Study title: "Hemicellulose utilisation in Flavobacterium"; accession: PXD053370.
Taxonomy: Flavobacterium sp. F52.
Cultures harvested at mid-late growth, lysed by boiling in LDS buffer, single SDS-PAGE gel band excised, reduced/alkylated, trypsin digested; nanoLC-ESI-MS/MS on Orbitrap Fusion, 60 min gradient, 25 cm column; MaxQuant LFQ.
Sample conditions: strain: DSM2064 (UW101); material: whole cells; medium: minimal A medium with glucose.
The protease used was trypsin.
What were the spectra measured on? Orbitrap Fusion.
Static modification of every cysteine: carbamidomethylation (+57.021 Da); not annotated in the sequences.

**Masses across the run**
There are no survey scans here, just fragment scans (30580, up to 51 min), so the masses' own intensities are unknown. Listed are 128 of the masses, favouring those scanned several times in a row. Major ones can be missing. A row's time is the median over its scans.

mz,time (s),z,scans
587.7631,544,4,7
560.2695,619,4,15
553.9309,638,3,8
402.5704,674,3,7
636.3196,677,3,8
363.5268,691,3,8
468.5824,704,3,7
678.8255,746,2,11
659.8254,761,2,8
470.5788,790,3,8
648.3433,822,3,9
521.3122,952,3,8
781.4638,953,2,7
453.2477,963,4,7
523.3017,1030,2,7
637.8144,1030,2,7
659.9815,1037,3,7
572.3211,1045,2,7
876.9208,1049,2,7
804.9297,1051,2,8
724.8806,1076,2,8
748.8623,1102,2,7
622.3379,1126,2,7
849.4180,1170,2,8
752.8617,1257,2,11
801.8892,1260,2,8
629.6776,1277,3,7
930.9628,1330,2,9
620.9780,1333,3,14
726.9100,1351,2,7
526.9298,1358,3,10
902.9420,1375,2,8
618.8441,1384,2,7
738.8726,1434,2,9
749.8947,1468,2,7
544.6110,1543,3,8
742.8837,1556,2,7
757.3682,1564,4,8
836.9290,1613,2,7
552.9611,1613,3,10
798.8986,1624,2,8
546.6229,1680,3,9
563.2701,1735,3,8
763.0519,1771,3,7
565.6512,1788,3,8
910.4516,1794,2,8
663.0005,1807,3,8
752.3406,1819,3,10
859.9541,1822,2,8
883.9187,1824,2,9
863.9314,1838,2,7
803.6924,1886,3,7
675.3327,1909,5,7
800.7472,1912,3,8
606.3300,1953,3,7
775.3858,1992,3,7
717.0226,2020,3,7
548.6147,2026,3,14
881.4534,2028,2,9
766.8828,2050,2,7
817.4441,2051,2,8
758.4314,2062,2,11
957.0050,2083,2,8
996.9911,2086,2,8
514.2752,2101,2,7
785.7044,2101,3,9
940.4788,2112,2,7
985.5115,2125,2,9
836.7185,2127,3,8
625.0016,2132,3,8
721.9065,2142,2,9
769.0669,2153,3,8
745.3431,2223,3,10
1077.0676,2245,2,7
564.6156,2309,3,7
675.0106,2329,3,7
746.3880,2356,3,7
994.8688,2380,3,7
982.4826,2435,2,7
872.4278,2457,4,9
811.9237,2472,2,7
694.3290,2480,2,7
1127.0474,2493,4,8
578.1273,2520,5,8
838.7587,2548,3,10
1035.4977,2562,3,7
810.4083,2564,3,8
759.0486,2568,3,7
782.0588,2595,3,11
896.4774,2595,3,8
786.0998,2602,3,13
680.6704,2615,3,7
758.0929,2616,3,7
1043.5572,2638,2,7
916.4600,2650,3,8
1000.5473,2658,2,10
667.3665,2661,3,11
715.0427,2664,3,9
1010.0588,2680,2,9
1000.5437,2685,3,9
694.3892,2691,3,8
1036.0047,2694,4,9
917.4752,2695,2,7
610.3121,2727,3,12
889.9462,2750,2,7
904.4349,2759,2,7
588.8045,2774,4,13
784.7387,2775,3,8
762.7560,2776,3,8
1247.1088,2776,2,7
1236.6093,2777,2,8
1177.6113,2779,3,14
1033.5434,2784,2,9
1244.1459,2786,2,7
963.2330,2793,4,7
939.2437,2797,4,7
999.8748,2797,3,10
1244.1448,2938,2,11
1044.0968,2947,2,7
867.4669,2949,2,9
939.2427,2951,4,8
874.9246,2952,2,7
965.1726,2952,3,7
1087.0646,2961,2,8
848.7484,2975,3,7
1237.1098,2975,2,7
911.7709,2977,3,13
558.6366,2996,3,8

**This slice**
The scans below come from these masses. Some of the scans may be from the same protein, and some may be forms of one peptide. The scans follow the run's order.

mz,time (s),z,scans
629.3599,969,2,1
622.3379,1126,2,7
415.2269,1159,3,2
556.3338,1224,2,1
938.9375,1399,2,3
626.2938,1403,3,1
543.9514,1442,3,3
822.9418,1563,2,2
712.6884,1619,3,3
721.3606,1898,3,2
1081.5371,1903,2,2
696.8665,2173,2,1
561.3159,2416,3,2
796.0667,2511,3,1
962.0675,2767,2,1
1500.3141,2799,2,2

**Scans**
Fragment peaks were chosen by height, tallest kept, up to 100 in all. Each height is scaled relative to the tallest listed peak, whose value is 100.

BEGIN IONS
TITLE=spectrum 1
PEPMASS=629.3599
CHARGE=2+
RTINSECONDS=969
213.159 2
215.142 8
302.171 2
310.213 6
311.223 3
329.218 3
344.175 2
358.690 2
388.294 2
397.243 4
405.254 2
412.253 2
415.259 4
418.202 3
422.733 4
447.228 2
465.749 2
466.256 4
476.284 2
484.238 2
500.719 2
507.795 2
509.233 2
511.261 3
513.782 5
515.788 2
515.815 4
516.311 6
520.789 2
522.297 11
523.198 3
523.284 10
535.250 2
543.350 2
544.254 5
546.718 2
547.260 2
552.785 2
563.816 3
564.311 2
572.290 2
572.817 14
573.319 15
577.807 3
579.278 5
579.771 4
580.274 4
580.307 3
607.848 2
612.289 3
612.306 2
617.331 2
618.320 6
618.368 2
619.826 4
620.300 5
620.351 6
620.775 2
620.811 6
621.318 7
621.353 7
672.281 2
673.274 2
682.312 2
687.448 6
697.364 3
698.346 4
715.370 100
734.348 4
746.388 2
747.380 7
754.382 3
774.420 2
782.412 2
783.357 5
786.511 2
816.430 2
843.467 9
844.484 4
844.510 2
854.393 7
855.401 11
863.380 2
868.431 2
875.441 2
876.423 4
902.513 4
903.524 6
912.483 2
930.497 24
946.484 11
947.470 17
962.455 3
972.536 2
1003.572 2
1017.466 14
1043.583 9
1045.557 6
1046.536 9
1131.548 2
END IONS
Peak annotations:
418.202 → y3 +ENR
618.320 → y5 +SI
715.370 → y6 +P
843.467 → y7 +K
930.497 → y8 +S
465.749 → y8 2+
1043.583 → y9 +I
522.297 → y9 2+
572.817 → y10 2+ +T
215.142 → b2 +IT
415.259 → b4 +IS
543.350 → b5 +K
697.364 → y6-H2O
698.346 → y6-NH3
912.483 → y8-H2O
513.782 → y9-NH3 2+
563.816 → y10-H2O 2+
564.311 → y10-NH3 2+
310.213 → b3-H2O
397.243 → b4-H2O
412.253 → b8-NH3 2+
476.284 → b9-H2O 2+
620.351 → precursor-H2O 2+
302.171 → int(TIS)
329.218 → int(ISK)
573.319 → y10 2+ isotope
First choice: ITISKPSIENR, firm
Likely interfering peptide: TLVAENDELKK, charge 2, m/z 630.34; its peaks: y3 388.294, y7 875.441, y8 946.484, y9 1045.557

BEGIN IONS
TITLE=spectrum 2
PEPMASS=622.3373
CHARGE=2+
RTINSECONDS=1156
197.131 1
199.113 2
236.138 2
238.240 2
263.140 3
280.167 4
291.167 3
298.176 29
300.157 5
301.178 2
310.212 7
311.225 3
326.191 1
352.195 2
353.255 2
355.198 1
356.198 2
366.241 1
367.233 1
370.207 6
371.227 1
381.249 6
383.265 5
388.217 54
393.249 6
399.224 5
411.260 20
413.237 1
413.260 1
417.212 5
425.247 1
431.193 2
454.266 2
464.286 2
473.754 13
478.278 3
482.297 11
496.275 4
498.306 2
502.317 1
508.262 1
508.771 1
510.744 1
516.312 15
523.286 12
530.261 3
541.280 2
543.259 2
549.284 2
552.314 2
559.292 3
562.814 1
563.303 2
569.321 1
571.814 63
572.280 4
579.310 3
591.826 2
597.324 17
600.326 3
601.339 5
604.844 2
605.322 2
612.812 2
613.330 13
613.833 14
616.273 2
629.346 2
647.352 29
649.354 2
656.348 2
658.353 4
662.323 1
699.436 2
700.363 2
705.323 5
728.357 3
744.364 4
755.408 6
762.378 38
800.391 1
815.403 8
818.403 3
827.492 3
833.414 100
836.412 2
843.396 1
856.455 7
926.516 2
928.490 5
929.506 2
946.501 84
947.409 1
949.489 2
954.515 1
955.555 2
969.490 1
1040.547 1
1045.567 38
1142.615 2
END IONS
Peak annotations:
291.167 → y3 +SGK
388.217 → y4 +P
516.312 → y5 +K
647.352 → y6 +M
762.378 → y7 +D
833.414 → y8 +A
417.212 → y8 2+
946.501 → y9 +L
473.754 → y9 2+
1045.567 → y10 +V
523.286 → y10 2+
1142.615 → y11 +P
571.814 → y11 2+
298.176 → b3 +TPV
411.260 → b4 +L
482.297 → b5 +A
597.324 → b6 +D
728.357 → b7 +M
856.455 → b8 +K
1040.547 → b10 +PS
549.284 → b11 2+ +G
370.207 → y4-H2O
498.306 → y5-H2O
629.346 → y6-H2O
744.364 → y7-H2O
815.403 → y8-H2O
928.490 → y9-H2O
562.814 → y11-H2O 2+
563.303 → y11-NH3 2+
280.167 → b3-H2O
393.249 → b4-H2O
464.286 → b5-H2O
579.310 → b6-H2O
383.265 → a4
700.363 → a7
613.330 → precursor-H2O 2+
300.157 → int(LAD)
310.212 → int(PVL)
381.249 → int(PVLA)
399.224 → int(VLAD)
431.193 → int(LADM)
496.275 → int(PVLAD)
613.833 → precursor-H2O 2+ isotope
First choice: TPVLADMKPSGK, firm
Protein: Dihydroxy-acid dehydratase (ilvD, A0AAC9D341, Flavobacterium anhuiense)

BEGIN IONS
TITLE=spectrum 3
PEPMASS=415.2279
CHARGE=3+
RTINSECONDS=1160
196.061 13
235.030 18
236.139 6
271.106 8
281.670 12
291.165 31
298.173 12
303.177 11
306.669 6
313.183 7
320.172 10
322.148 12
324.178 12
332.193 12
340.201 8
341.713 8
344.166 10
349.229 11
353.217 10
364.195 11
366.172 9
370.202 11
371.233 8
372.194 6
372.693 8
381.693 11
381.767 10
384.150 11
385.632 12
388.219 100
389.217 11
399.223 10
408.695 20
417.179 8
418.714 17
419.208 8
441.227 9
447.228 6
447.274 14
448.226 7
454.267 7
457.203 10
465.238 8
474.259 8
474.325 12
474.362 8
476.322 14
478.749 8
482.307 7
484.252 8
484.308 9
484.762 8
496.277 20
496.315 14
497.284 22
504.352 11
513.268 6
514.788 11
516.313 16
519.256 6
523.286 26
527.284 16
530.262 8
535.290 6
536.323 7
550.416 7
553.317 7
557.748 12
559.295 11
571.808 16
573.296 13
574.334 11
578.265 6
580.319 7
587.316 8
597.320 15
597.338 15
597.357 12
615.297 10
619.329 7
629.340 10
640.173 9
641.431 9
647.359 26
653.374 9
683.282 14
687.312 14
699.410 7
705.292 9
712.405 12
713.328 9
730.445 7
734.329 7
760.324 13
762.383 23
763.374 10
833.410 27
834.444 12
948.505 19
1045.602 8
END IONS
The same neutral mass as scan 2, in a different charge state and at about the same time. Shared peaks include that scan's y3, y4, y5, y6, y7, y8, y10 2+ and y11 2+.
Peak annotations:
291.165 → y3 +SGK
388.219 → y4 +P
516.313 → y5 +K
647.359 → y6 +M
324.178 → y6 2+
762.383 → y7 +D
381.693 → y7 2+
833.410 → y8 +A
523.286 → y10 2+ +VL
571.808 → y11 2+ +P
298.173 → b3 +TPV
482.307 → b5 +LA
597.320 → b6 +D
370.202 → y4-H2O
629.340 → y6-H2O
372.693 → y7-H2O 2+
408.695 → y8-NH3 2+
465.238 → y9-NH3 2+
313.183 → int(KPS)
399.223 → int(VLAD)
496.277 → int(PVLAD)
First choice: TPVLADMKPSGK, firm
Protein: Dihydroxy-acid dehydratase (ilvD, A0AAC9D341, Flavobacterium anhuiense)

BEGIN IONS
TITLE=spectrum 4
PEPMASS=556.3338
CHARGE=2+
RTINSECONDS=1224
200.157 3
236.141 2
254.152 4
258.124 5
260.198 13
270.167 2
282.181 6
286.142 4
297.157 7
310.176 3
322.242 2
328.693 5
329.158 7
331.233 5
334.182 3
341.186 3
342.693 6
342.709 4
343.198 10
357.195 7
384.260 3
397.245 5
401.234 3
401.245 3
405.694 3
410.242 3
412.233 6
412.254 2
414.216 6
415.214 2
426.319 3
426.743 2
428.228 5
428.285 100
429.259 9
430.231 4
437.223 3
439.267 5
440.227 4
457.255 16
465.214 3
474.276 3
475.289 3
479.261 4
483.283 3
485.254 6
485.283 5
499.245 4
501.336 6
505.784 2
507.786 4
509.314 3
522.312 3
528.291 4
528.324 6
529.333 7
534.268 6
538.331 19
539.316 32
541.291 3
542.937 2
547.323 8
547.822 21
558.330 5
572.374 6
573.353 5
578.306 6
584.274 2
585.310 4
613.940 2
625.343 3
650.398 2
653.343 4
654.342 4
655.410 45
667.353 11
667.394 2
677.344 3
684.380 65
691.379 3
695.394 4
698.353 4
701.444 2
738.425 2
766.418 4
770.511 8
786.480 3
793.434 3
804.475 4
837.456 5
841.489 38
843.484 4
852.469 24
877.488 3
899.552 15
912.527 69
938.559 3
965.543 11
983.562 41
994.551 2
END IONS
Peak annotations:
260.198 → y2 +LK
331.233 → y3 +A
428.285 → y4 +P
655.410 → y6 +VQ
841.489 → y7 +W
912.527 → y8 +A
983.562 → y9 +A
457.255 → b4
684.380 → b6 +VQ
342.693 → b6 2+
852.469 → b8 +PA
426.743 → b8 2+
483.283 → b9 2+ +L
539.316 → y5-NH3
254.152 → b3-NH3
440.227 → b4-NH3
667.353 → b6-NH3
334.182 → b6-NH3 2+
474.276 → b9-H2O 2+
429.259 → a4
547.323 → precursor-H2O 2+
547.822 → precursor-NH3 2+
258.124 → int(AW)
282.181 → int(PAL)
297.157 → int(QPA)
329.158 → int(AAW)
410.242 → int(QPAL)
428.228 → int(AAWV)
First choice: KAAWVQPALK, firm
Protein: Dihydroxy-acid dehydratase (ilvD, A0AAC9D341, Flavobacterium anhuiense)

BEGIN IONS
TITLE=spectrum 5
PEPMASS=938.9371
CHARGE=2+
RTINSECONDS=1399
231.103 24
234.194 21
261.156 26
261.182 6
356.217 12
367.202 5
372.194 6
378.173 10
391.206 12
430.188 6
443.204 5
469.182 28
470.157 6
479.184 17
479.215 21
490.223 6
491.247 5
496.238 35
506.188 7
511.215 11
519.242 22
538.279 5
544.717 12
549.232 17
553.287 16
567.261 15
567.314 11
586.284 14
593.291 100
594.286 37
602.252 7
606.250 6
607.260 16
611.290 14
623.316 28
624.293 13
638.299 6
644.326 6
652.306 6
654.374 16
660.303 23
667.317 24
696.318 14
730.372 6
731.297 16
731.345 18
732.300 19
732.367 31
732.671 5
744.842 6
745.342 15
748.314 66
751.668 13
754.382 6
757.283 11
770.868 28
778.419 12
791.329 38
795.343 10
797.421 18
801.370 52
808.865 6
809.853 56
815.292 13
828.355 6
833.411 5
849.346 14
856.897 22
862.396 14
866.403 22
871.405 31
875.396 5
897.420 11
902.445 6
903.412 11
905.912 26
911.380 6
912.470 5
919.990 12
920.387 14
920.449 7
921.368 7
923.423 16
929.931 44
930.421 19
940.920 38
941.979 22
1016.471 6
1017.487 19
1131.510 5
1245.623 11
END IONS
Peak annotations:
367.202 → y3 +YGK
496.238 → y4 +E
593.291 → y5 +P
902.445 → y8 +TAH
1016.471 → y9 +N
808.865 → y14 2+
261.156 → b2 +FI
519.242 → b4 +EE
748.314 → b6 +ND
479.215 → y4-NH3
443.204 → y8-NH3 2+
372.194 → b3-H2O
731.297 → b6-NH3
828.355 → b14-H2O 2+
856.897 → b15-H2O 2+
491.247 → a4
929.931 → precursor-H2O 2+
930.421 → precursor-NH3 2+
First choice: FIEENDLNTAHPEYGK, firm

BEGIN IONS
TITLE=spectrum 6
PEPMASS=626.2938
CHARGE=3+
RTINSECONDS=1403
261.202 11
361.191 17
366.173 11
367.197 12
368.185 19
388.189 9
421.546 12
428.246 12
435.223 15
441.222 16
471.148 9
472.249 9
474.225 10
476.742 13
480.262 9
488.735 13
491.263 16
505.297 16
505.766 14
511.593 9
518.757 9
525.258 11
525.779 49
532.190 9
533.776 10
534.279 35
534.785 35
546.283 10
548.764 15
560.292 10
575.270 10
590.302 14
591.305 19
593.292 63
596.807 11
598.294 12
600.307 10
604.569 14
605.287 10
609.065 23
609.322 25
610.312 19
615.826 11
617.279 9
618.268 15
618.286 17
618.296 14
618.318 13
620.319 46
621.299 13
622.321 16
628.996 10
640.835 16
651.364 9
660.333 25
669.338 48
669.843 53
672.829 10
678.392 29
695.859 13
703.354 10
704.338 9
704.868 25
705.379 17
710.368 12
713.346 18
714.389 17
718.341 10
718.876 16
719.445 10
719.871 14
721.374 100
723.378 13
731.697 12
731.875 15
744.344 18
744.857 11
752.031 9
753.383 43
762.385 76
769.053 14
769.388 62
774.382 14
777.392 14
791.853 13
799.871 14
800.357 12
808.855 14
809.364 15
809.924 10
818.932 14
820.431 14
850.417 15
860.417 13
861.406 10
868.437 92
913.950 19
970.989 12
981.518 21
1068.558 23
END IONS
Same neutral mass as scan 5, in a different charge state and at about the same time. Shared peaks include scan 5's y3, y5 and y14 2+.
Peak annotations:
367.197 → y3 +YGK
593.292 → y5 +PE
744.344 → y13 2+
808.855 → y14 2+ +E
861.406 → b7
799.871 → y14-H2O 2+
800.357 → y14-NH3 2+
809.364 → y14 2+ isotope
First choice: FIEENDLNTAHPEYGK, good

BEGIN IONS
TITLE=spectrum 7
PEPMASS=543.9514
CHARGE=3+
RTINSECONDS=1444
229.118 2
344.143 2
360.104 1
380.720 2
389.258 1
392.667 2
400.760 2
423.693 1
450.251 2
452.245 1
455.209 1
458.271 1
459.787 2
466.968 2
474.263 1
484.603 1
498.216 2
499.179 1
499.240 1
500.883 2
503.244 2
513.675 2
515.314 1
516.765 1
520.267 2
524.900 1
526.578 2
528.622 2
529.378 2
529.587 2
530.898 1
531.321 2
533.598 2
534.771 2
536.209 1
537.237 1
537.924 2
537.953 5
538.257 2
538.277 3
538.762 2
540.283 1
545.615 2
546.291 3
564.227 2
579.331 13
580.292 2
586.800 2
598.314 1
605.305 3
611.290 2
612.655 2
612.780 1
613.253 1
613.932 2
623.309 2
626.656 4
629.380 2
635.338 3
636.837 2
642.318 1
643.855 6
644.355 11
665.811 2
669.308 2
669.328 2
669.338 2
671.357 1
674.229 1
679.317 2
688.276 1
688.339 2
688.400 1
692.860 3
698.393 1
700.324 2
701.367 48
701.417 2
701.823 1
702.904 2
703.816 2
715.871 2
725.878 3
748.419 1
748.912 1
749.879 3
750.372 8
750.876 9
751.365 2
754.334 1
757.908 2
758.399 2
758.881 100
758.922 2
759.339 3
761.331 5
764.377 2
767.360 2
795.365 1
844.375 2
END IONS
Peak annotations:
529.378 → y4
400.760 → y6 2+ +RD
458.271 → y7 2+ +D
579.331 → y9 2+ +EI
643.855 → y10 2+ +E
701.367 → y11 2+ +D
758.881 → y12 2+ +D
229.118 → b2 +ID
344.143 → b3 +D
635.338 → y10-NH3 2+
692.860 → y11-NH3 2+
749.879 → y12-H2O 2+
750.372 → y12-NH3 2+
537.953 → precursor-H2O 3+
538.277 → precursor-NH3 3+
360.104 → int(DDE)
750.876 → y12-NH3 2+ isotope
First choice: IDDEEIDRDIIKR, firm

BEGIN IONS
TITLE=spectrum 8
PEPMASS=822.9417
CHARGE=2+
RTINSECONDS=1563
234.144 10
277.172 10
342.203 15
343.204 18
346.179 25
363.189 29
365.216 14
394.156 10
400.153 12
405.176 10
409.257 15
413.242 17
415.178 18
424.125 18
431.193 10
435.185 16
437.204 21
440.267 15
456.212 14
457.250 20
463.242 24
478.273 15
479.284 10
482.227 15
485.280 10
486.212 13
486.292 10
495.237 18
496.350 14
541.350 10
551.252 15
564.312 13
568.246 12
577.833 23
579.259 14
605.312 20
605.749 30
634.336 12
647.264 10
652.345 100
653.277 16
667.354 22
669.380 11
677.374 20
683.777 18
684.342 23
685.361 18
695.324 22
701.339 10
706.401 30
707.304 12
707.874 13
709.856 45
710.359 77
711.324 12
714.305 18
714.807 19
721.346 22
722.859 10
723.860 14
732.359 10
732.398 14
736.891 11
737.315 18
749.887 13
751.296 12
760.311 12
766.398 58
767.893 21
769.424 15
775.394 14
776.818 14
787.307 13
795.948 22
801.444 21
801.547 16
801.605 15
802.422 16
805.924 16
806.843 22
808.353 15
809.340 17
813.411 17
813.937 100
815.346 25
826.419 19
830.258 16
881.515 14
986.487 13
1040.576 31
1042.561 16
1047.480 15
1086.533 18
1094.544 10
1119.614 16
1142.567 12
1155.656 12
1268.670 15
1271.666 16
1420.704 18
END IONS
Peak annotations:
234.144 → y2 +SK
363.189 → y3 +E
605.312 → y5 +LE
652.345 → y12 2+
709.856 → y13 2+ +D
766.398 → y14 2+ +I
342.203 → b3 +IID
413.242 → b4 +A
1040.576 → b10
749.887 → b14 2+
1042.561 → y9-H2O
701.339 → y13-NH3 2+
813.937 → precursor-H2O 2+
710.359 → y13 2+ isotope
First choice: IIDATAGRLELEESK, firm

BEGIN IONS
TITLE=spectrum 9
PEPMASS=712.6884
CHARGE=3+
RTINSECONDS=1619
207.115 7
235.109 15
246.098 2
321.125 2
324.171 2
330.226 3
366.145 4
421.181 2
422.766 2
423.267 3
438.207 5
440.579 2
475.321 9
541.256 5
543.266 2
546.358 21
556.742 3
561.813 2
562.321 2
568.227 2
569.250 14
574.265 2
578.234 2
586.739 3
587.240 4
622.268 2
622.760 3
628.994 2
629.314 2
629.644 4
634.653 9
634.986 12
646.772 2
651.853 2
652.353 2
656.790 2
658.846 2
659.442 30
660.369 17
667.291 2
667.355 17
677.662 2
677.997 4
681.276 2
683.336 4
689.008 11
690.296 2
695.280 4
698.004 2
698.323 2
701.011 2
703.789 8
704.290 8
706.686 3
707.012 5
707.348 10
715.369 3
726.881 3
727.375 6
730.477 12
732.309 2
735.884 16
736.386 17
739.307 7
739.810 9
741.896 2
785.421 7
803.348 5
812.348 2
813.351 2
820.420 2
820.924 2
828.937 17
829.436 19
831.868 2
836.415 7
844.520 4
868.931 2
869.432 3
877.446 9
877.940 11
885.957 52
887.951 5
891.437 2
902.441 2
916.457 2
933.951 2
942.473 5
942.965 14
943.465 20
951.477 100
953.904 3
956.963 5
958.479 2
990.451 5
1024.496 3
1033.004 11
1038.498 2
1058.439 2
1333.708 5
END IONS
Peak annotations:
475.321 → y4
546.358 → y5 +A
659.442 → y6 +I
330.226 → y6 2+
730.477 → y7 +A
844.520 → y8 +N
422.766 → y8 2+
1333.708 → y12
667.355 → y12 2+
735.884 → y13 2+ +H
785.421 → y14 2+ +V
828.937 → y15 2+ +S
885.957 → y16 2+ +N
951.477 → y17 2+ +M
634.653 → y17 3+
1033.004 → y18 2+ +Y
689.008 → y18 3+
235.109 → b2 +AY
366.145 → b3 +M
803.348 → b7
646.772 → b11 2+
703.789 → b12 2+ +N
739.307 → b13 2+ +A
658.846 → y12-NH3 2+
726.881 → y13-H2O 2+
727.375 → y13-NH3 2+
820.420 → y15-NH3 2+
877.446 → y16-NH3 2+
942.473 → y17-H2O 2+
942.965 → y17-NH3 2+
1024.496 → y18-NH3 2+
695.280 → b12-NH3 2+
207.115 → a2
706.686 → precursor-H2O 3+
707.012 → precursor-NH3 3+
438.207 → int(NSVH)
634.986 → y17 3+ isotope
704.290 → b12 2+ isotope
707.348 → precursor-NH3 3+ isotope
736.386 → y13 2+ isotope
739.810 → b13 2+ isotope
820.924 → y15-NH3 2+ isotope
829.436 → y15 2+ isotope
943.465 → y17-NH3 2+ isotope
First choice: AYMNSVHPDYNNAIASLKK, firm

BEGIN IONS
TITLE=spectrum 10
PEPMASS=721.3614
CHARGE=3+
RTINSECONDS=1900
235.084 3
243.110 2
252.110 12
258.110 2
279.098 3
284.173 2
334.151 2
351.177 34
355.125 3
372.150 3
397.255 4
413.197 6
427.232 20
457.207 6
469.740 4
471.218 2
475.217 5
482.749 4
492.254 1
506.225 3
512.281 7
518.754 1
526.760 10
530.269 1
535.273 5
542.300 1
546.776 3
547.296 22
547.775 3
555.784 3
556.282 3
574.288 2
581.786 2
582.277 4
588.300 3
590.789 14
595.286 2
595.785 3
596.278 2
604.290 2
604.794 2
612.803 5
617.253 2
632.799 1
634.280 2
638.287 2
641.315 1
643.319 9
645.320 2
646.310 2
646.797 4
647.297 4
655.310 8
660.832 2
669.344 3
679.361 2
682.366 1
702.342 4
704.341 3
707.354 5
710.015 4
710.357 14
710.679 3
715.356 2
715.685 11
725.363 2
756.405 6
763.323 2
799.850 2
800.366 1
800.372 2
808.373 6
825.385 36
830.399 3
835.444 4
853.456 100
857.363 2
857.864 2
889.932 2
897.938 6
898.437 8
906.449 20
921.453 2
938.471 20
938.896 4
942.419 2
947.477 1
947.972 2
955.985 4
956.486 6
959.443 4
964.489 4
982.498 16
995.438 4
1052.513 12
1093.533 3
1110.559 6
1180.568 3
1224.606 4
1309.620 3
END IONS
Peak annotations:
284.173 → y2 +HK
397.255 → y3 +I
512.281 → y4 +D
643.319 → y5 +M
756.405 → y6 +L
853.456 → y7 +P
427.232 → y7 2+
982.498 → y8 +E
1110.559 → y9 +Q
555.784 → y9 2+
1224.606 → y10 +N
612.803 → y10 2+
669.344 → y11 2+ +L
906.449 → y15 2+
955.985 → y16 2+ +V
252.110 → b2 +NH
351.177 → b3 +V
547.296 → b5 +PV
710.357 → b6 +Y
825.385 → b7 +D
413.197 → b7 2+
938.471 → b8 +L
469.740 → b8 2+
1052.513 → b9 +N
526.760 → b9 2+
1180.568 → b10 +Q
590.789 → b10 2+
1309.620 → b11 +E
655.310 → b11 2+
835.444 → y7-H2O
964.489 → y8-H2O
482.749 → y8-H2O 2+
1093.533 → y9-NH3
546.776 → y9-H2O 2+
604.290 → y10-NH3 2+
660.832 → y11-NH3 2+
897.938 → y15-NH3 2+
947.477 → y16-NH3 2+
235.084 → b2-NH3
334.151 → b3-NH3
530.269 → b5-NH3
921.453 → b8-NH3
581.786 → b10-H2O 2+
582.277 → b10-NH3 2+
646.310 → b11-H2O 2+
646.797 → b11-NH3 2+
682.366 → a6
715.356 → precursor-H2O 3+
715.685 → precursor-NH3 3+
243.110 → int(NQ)
258.110 → int(QE)
279.098 → int(YD)
372.150 → int(NQE)
457.207 → int(PLMD)
471.218 → int(DLNQ)
475.217 → int(PVYD)
506.225 → int(YDLN)
588.300 → int(PVYDL)
702.342 → int(PVYDLN)
707.354 → int(PLMDIH)
556.282 → y9 2+ isotope
604.794 → y10-NH3 2+ isotope
647.297 → b11-NH3 2+ isotope
898.437 → y15-NH3 2+ isotope
947.972 → y16-NH3 2+ isotope
956.486 → y16 2+ isotope
First choice: NHVPVYDLNQEPLMDIHK, firm

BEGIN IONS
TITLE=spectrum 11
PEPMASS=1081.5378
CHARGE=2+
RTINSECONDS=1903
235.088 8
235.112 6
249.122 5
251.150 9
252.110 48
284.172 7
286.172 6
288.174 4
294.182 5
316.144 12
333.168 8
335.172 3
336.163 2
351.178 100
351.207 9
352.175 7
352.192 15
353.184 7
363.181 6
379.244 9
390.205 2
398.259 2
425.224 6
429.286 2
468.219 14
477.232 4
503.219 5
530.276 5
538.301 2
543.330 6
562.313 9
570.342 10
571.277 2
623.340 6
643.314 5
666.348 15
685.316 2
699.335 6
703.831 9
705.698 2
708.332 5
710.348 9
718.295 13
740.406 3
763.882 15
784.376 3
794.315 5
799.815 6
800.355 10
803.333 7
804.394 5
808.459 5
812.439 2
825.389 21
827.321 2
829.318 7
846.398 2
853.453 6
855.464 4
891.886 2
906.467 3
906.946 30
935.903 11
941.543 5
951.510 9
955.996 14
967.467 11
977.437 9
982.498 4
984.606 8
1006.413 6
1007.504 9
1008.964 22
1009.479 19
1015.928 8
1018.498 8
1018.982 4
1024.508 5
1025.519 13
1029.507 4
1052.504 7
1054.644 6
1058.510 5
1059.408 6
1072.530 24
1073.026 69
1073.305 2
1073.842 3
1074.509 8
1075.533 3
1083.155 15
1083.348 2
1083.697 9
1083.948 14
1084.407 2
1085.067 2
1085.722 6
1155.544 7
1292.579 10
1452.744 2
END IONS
The same neutral mass as scan 10, at another charge and at about the same time. Shared peaks include that scan's b7, b9, y2, y5, y7, y8, y15 2+ and y16 2+.
Peak annotations:
284.172 → y2 +HK
643.314 → y5 +MDI
853.453 → y7 +PL
982.498 → y8 +E
1452.744 → y12
906.467 → y15 2+ +PVY
955.996 → y16 2+ +V
1024.508 → y17 2+ +H
252.110 → b2 +NH
351.178 → b3 +V
710.348 → b6 +PVY
825.389 → b7 +D
1052.504 → b9 +LN
703.831 → b12 2+ +QEP
379.244 → y3-H2O
333.168 → b3-H2O
530.276 → b5-NH3
1292.579 → b11-NH3
1072.530 → precursor-H2O 2+
1073.026 → precursor-NH3 2+
First choice: NHVPVYDLNQEPLMDIHK, firm

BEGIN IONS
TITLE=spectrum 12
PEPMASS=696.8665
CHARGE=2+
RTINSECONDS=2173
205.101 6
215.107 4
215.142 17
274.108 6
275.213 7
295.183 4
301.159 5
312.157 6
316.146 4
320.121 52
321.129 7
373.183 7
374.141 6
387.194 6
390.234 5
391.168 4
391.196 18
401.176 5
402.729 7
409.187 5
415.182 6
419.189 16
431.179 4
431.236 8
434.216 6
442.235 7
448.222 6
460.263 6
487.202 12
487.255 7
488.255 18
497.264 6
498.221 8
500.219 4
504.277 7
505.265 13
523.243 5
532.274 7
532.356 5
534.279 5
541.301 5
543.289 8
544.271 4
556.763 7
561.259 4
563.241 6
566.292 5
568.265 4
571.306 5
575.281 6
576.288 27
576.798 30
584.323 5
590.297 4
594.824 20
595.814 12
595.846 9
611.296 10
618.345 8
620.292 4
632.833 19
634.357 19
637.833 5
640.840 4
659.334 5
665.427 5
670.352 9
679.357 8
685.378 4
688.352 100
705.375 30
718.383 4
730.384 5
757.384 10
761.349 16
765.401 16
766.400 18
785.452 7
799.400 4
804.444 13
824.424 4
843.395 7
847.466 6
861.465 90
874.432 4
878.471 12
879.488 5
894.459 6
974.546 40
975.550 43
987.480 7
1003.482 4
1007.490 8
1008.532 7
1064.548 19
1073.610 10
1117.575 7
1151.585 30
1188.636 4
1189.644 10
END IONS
Peak annotations:
390.234 → y3 +DKK
505.265 → y4 +D
618.345 → y5 +L
705.375 → y6 +S
804.444 → y7 +V
402.729 → y7 2+
861.465 → y8 +G
431.236 → y8 2+
974.546 → y9 +L
1073.610 → y10 +V
1188.636 → y11 +D
594.824 → y11 2+
320.121 → b3 +GFD
419.189 → b4 +V
532.274 → b5 +L
487.255 → y4-H2O
401.176 → b4-H2O
670.352 → b7-H2O
757.384 → b8-H2O
391.196 → a4
504.277 → a5
688.352 → precursor-NH3 2+
316.146 → int(SLD)
975.550 → y9 isotope
First choice: GFDVLGVSLDDKK, firm
Protein: Thiol-disulfide oxidoreductase ResA (resA_2, A0AAC9CXA6, Flavobacterium anhuiense)

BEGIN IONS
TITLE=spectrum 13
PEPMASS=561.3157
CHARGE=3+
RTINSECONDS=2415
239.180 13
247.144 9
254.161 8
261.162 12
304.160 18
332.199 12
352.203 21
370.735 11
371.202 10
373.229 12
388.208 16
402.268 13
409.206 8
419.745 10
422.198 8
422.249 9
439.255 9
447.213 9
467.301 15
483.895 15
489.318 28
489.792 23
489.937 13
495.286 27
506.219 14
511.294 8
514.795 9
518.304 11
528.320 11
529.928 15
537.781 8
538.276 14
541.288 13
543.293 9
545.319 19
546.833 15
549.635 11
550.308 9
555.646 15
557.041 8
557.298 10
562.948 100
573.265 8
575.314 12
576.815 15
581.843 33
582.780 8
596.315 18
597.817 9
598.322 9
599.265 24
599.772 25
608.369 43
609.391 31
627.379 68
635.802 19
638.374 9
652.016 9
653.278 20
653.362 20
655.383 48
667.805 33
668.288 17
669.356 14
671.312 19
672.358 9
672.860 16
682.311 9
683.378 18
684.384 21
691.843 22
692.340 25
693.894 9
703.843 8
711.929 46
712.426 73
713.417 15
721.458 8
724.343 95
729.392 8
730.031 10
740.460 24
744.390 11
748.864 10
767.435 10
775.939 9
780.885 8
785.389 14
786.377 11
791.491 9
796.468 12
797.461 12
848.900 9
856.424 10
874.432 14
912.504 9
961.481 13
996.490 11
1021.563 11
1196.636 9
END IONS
Peak annotations:
402.268 → y4
627.379 → y6 +PQ
740.460 → y7 +L
370.735 → y7 2+
489.792 → y9 2+ +TH
581.843 → y11 2+ +AI
655.383 → y12 2+ +F
711.929 → y13 2+ +I
576.815 → b10 2+
767.435 → y14-NH3 2+
555.646 → precursor-NH3 3+
712.426 → y13 2+ isotope
First choice: MQIFAITHLPQIAAK, firm
Protein: DNA repair protein RecN (SAMN02927916_2515, A0ABY0LRM6, Flavobacterium anhuiense)

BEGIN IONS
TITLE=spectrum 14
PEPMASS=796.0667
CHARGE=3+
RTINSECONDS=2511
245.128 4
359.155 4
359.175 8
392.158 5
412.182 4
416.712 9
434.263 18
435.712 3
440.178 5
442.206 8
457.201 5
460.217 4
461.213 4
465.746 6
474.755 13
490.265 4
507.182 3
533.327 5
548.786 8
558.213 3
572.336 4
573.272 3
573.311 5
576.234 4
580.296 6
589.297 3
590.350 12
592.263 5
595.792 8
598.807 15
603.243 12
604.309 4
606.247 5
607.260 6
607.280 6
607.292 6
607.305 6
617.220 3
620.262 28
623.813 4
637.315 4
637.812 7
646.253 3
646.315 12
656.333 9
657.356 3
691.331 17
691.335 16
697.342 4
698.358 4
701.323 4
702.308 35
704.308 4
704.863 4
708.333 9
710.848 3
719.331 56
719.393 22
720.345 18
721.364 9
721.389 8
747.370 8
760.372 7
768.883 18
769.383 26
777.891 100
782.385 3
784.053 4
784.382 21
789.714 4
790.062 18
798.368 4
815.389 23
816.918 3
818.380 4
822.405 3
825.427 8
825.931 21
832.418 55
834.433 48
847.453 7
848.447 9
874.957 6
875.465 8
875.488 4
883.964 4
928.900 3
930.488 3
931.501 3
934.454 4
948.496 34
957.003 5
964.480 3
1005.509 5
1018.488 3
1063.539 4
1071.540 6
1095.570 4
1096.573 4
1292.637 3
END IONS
Peak annotations:
434.263 → y4
533.327 → y5 +V
590.350 → y6 +G
719.393 → y7 +E
847.453 → y8 +Q
948.496 → y9 +T
474.755 → y9 2+
1095.570 → y10 +F
598.807 → y11 2+ +T
777.891 → y14 2+ +PFN
834.433 → y15 2+ +L
883.964 → y16 2+ +V
457.201 → b4
620.262 → b5 +Y
719.331 → b6 +V
832.418 → b7 +L
572.336 → y6-H2O
930.488 → y9-H2O
465.746 → y9-H2O 2+
1292.637 → y12-H2O
768.883 → y14-H2O 2+
769.383 → y14-NH3 2+
825.427 → y15-H2O 2+
825.931 → y15-NH3 2+
874.957 → y16-H2O 2+
875.465 → y16-NH3 2+
957.003 → y17-NH3 2+
440.178 → b4-NH3
603.243 → b5-NH3
701.323 → b6-H2O
702.308 → b6-NH3
815.389 → b7-NH3
691.335 → a6
790.062 → precursor-H2O 3+
245.128 → int(PF)
359.155 → int(TQE)
392.158 → int(NNY)
460.217 → int(PFNT)
490.265 → int(NYVL)
507.182 → int(DNNY)
708.333 → int(PFNTFT)
1096.573 → y10 isotope
First choice: LDNNYVLPFNTFTQEGVTVSK, firm

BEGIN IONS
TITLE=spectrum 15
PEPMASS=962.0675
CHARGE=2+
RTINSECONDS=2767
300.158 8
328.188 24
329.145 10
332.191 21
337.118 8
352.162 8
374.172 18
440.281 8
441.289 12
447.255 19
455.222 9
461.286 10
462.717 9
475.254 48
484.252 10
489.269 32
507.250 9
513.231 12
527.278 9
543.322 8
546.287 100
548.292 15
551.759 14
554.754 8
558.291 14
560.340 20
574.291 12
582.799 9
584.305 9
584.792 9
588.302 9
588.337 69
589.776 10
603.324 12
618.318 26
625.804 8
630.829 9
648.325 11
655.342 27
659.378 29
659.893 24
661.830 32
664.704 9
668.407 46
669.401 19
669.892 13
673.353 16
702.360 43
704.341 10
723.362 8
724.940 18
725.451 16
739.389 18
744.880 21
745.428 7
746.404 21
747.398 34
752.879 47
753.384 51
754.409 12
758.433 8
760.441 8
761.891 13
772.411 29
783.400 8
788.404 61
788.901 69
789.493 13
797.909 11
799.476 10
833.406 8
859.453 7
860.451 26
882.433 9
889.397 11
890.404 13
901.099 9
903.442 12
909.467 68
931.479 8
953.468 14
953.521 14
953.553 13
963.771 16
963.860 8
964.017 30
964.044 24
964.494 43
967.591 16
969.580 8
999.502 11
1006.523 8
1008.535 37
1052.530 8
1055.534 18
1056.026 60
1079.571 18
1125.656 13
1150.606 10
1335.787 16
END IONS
Peak annotations:
332.191 → y3 +GQK
967.591 → y9
1125.656 → y11 +GT
1335.787 → y13 +PL
668.407 → y13 2+
724.940 → y14 2+ +L
328.188 → b3 +VDL
475.254 → b4 +F
588.337 → b5 +L
659.893 → y13-NH3 2+
447.255 → a4
560.340 → a5
953.553 → precursor-NH3 2+
First choice: VDLFLPLGTPINVVLGQK, good

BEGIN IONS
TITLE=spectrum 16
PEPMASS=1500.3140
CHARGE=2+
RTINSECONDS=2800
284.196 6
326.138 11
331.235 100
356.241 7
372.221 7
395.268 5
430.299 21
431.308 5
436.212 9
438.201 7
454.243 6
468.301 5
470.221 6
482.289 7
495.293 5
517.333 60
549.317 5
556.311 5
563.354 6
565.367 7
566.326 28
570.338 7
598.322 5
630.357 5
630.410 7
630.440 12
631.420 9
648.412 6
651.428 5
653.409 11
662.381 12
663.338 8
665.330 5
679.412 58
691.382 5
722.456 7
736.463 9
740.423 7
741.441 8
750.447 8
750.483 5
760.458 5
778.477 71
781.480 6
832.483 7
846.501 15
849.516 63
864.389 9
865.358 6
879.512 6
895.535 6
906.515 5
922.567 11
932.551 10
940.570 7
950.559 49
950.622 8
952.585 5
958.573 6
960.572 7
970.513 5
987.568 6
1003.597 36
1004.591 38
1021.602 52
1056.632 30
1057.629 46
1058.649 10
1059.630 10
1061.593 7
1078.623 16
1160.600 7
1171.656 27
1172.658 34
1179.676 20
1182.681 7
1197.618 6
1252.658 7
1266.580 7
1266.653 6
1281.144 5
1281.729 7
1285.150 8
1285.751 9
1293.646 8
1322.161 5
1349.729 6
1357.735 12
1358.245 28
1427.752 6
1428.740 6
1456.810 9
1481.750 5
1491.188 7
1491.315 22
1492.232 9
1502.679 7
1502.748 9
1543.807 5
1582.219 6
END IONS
Peak annotations: none made
First choice: no confident match
Some peaks fit a peptide that may have been co-isolated: GNIPIAIVATAGTTDFGNIDPLSEISVLAK, charge 2, m/z 1499.31; its peaks: y3 331.235, y4 430.299, b5 495.293, y5 517.333, b6 566.326, b7 679.412, b8 778.477, b9 849.516, b11 1021.602, y10 1056.632, b12 1078.623, y11 1171.656, b13 1179.676

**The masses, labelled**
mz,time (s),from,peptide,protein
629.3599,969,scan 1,ITISKPSIENR,-
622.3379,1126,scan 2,TPVLADMKPSGK,ilvD
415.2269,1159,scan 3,TPVLADMKPSGK,ilvD
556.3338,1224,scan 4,KAAWVQPALK,ilvD
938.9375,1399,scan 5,FIEENDLNTAHPEYGK,-
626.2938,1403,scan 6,FIEENDLNTAHPEYGK,-
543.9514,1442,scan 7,IDDEEIDRDIIKR,-
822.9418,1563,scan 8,IIDATAGRLELEESK,-
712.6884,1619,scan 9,AYMNSVHPDYNNAIASLKK,-
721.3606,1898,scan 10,NHVPVYDLNQEPLMDIHK,-
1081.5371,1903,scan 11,NHVPVYDLNQEPLMDIHK,-
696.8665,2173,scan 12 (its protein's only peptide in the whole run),GFDVLGVSLDDKK,Thiol-disulfide oxidoreductase ResA (A0AAC9CXA6) (rests on one peptide)
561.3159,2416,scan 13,MQIFAITHLPQIAAK,DNA repair protein RecN (A0ABY0LRM6)
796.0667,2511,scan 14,LDNNYVLPFNTFTQEGVTVSK,-
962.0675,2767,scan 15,VDLFLPLGTPINVVLGQK,-
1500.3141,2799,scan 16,unlabelled,-

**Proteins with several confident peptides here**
- Scans 2, 3 and 4: 2 peptides of Dihydroxy-acid dehydratase (ilvD, A0AAC9D341, Flavobacterium anhuiense). These scans cover residues 301-312 and 524-533 of its 557 residues.